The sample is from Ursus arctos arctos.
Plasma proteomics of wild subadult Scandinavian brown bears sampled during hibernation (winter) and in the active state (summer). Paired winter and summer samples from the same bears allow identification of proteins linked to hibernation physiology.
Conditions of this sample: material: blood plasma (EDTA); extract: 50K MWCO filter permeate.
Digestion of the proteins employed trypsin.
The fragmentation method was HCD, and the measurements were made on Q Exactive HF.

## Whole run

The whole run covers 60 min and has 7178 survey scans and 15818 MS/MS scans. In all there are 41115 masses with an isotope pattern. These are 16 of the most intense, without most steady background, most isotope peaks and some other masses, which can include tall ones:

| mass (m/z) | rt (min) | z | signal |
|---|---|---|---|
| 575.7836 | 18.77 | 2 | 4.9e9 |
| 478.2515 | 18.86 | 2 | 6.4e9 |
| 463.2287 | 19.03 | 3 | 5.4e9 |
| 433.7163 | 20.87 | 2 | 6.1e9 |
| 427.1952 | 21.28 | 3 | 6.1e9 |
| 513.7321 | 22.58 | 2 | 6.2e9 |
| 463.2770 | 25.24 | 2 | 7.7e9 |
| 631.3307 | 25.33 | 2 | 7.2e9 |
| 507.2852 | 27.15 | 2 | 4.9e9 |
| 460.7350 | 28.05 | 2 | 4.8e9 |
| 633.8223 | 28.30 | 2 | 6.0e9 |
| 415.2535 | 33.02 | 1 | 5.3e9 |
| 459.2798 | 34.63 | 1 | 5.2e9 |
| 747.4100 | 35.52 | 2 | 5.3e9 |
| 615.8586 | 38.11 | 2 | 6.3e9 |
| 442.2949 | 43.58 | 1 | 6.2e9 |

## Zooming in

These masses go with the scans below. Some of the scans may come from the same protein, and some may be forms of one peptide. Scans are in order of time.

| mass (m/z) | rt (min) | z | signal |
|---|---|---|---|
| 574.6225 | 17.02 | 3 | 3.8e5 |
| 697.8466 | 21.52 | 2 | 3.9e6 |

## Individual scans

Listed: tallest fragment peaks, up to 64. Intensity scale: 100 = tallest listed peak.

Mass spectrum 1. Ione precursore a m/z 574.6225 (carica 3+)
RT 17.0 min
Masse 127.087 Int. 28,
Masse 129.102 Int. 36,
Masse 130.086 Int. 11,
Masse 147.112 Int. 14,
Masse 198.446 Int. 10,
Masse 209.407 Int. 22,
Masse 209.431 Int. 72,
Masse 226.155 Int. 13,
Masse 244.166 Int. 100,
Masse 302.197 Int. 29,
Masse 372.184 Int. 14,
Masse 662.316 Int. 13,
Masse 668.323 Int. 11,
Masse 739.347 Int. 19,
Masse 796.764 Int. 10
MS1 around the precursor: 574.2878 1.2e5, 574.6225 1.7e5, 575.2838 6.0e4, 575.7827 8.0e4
Annotated peaks:
m/z 129.102: y1-H2O
m/z 130.086: y1-NH3
m/z 147.112: y1
m/z 226.155: y2-H2O
m/z 244.166: y2
m/z 668.323: y11(2+)
m/z 739.347: b13(2+)
Likeliest peptide: KVGTMRC[Carbamidomethyl]C[Carbamidomethyl]GGLWAPK isolated at M+1
Posterior probability: 60%
Other possibilities: something unlisted (40%)
Protein: Cadherin EGF LAG seven-pass G-type receptor 3 (CELSR3, A0A452RTP9, Ursus americanus), if the peptide is right

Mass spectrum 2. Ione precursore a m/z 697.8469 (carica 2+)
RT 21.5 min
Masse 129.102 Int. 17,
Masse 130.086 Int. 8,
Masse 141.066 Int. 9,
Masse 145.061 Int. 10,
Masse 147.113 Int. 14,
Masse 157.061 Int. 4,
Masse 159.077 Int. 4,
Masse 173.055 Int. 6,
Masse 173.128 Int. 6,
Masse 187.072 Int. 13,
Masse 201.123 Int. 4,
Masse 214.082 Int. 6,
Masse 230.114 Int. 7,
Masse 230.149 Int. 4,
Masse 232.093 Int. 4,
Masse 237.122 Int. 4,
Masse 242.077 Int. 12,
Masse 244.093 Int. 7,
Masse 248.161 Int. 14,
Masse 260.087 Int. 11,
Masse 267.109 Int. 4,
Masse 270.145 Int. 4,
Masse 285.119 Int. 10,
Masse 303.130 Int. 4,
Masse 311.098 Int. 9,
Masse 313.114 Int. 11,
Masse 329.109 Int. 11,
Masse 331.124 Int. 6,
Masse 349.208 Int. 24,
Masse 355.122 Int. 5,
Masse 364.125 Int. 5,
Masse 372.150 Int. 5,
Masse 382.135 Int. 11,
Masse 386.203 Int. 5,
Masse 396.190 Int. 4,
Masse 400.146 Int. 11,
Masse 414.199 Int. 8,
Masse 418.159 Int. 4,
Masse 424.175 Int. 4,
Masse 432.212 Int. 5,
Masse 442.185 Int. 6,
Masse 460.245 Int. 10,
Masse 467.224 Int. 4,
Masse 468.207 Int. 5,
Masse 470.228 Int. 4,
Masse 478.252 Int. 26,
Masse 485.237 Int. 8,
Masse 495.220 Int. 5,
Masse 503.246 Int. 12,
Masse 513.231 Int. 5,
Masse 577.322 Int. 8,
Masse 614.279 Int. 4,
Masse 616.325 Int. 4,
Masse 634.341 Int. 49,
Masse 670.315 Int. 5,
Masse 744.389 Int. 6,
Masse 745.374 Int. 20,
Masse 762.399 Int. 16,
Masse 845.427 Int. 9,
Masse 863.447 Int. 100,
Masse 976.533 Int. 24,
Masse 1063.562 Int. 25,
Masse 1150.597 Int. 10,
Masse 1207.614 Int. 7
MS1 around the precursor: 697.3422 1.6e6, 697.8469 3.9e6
Annotated peaks:
m/z 129.102: y1-H2O
m/z 130.086: y1-NH3
m/z 145.061: int. GS
m/z 147.113: y1
m/z 159.077: a2
m/z 173.055: int. DG
m/z 173.128: int. SI-CO
m/z 187.072: b2
m/z 201.123: int. SI
m/z 214.082: int. GSS-H2O
m/z 230.114: int. TQ
m/z 230.149: y2-H2O
m/z 232.093: int. GSS
m/z 242.077: int. DGS-H2O
m/z 244.093: b3
m/z 248.161: y2
m/z 260.087: int. DGS
m/z 303.130: a4
m/z 313.114: b4-H2O
m/z 331.124: b4
m/z 349.208: y3
m/z 386.203: int. TQGV
m/z 400.146: b5-H2O
m/z 414.199: int. QGVE
m/z 418.159: b5
m/z 460.245: y4-H2O
m/z 478.252: y4
m/z 513.231: b6-H2O
m/z 577.322: y5
m/z 614.279: b7-H2O
m/z 616.325: y6-H2O
m/z 634.341: y6
m/z 744.389: y7-H2O
m/z 745.374: y7-NH3
m/z 762.399: y7
m/z 863.447: y8
m/z 976.533: y9
m/z 1063.562: y10
m/z 1150.597: y11
m/z 1207.614: y12
Likeliest peptide: ADGSSITQGVETTK isolated at M+1
Posterior probability: 90%
Protein: Ig-like domain-containing protein (A0A452QAK1, Ursus americanus)

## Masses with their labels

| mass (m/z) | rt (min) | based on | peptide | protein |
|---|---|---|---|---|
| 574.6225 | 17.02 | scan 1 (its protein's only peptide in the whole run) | KVGTMRC[Carbamidomethyl]C[Carbamidomethyl]GGLWAPK isolated at M+1 (uncertain) | CELSR3, if the peptide is right (rests on one peptide) |
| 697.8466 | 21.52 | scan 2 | ADGSSITQGVETTK isolated at M+1 | Ig-like domain-containing protein (A0A452QAK1) |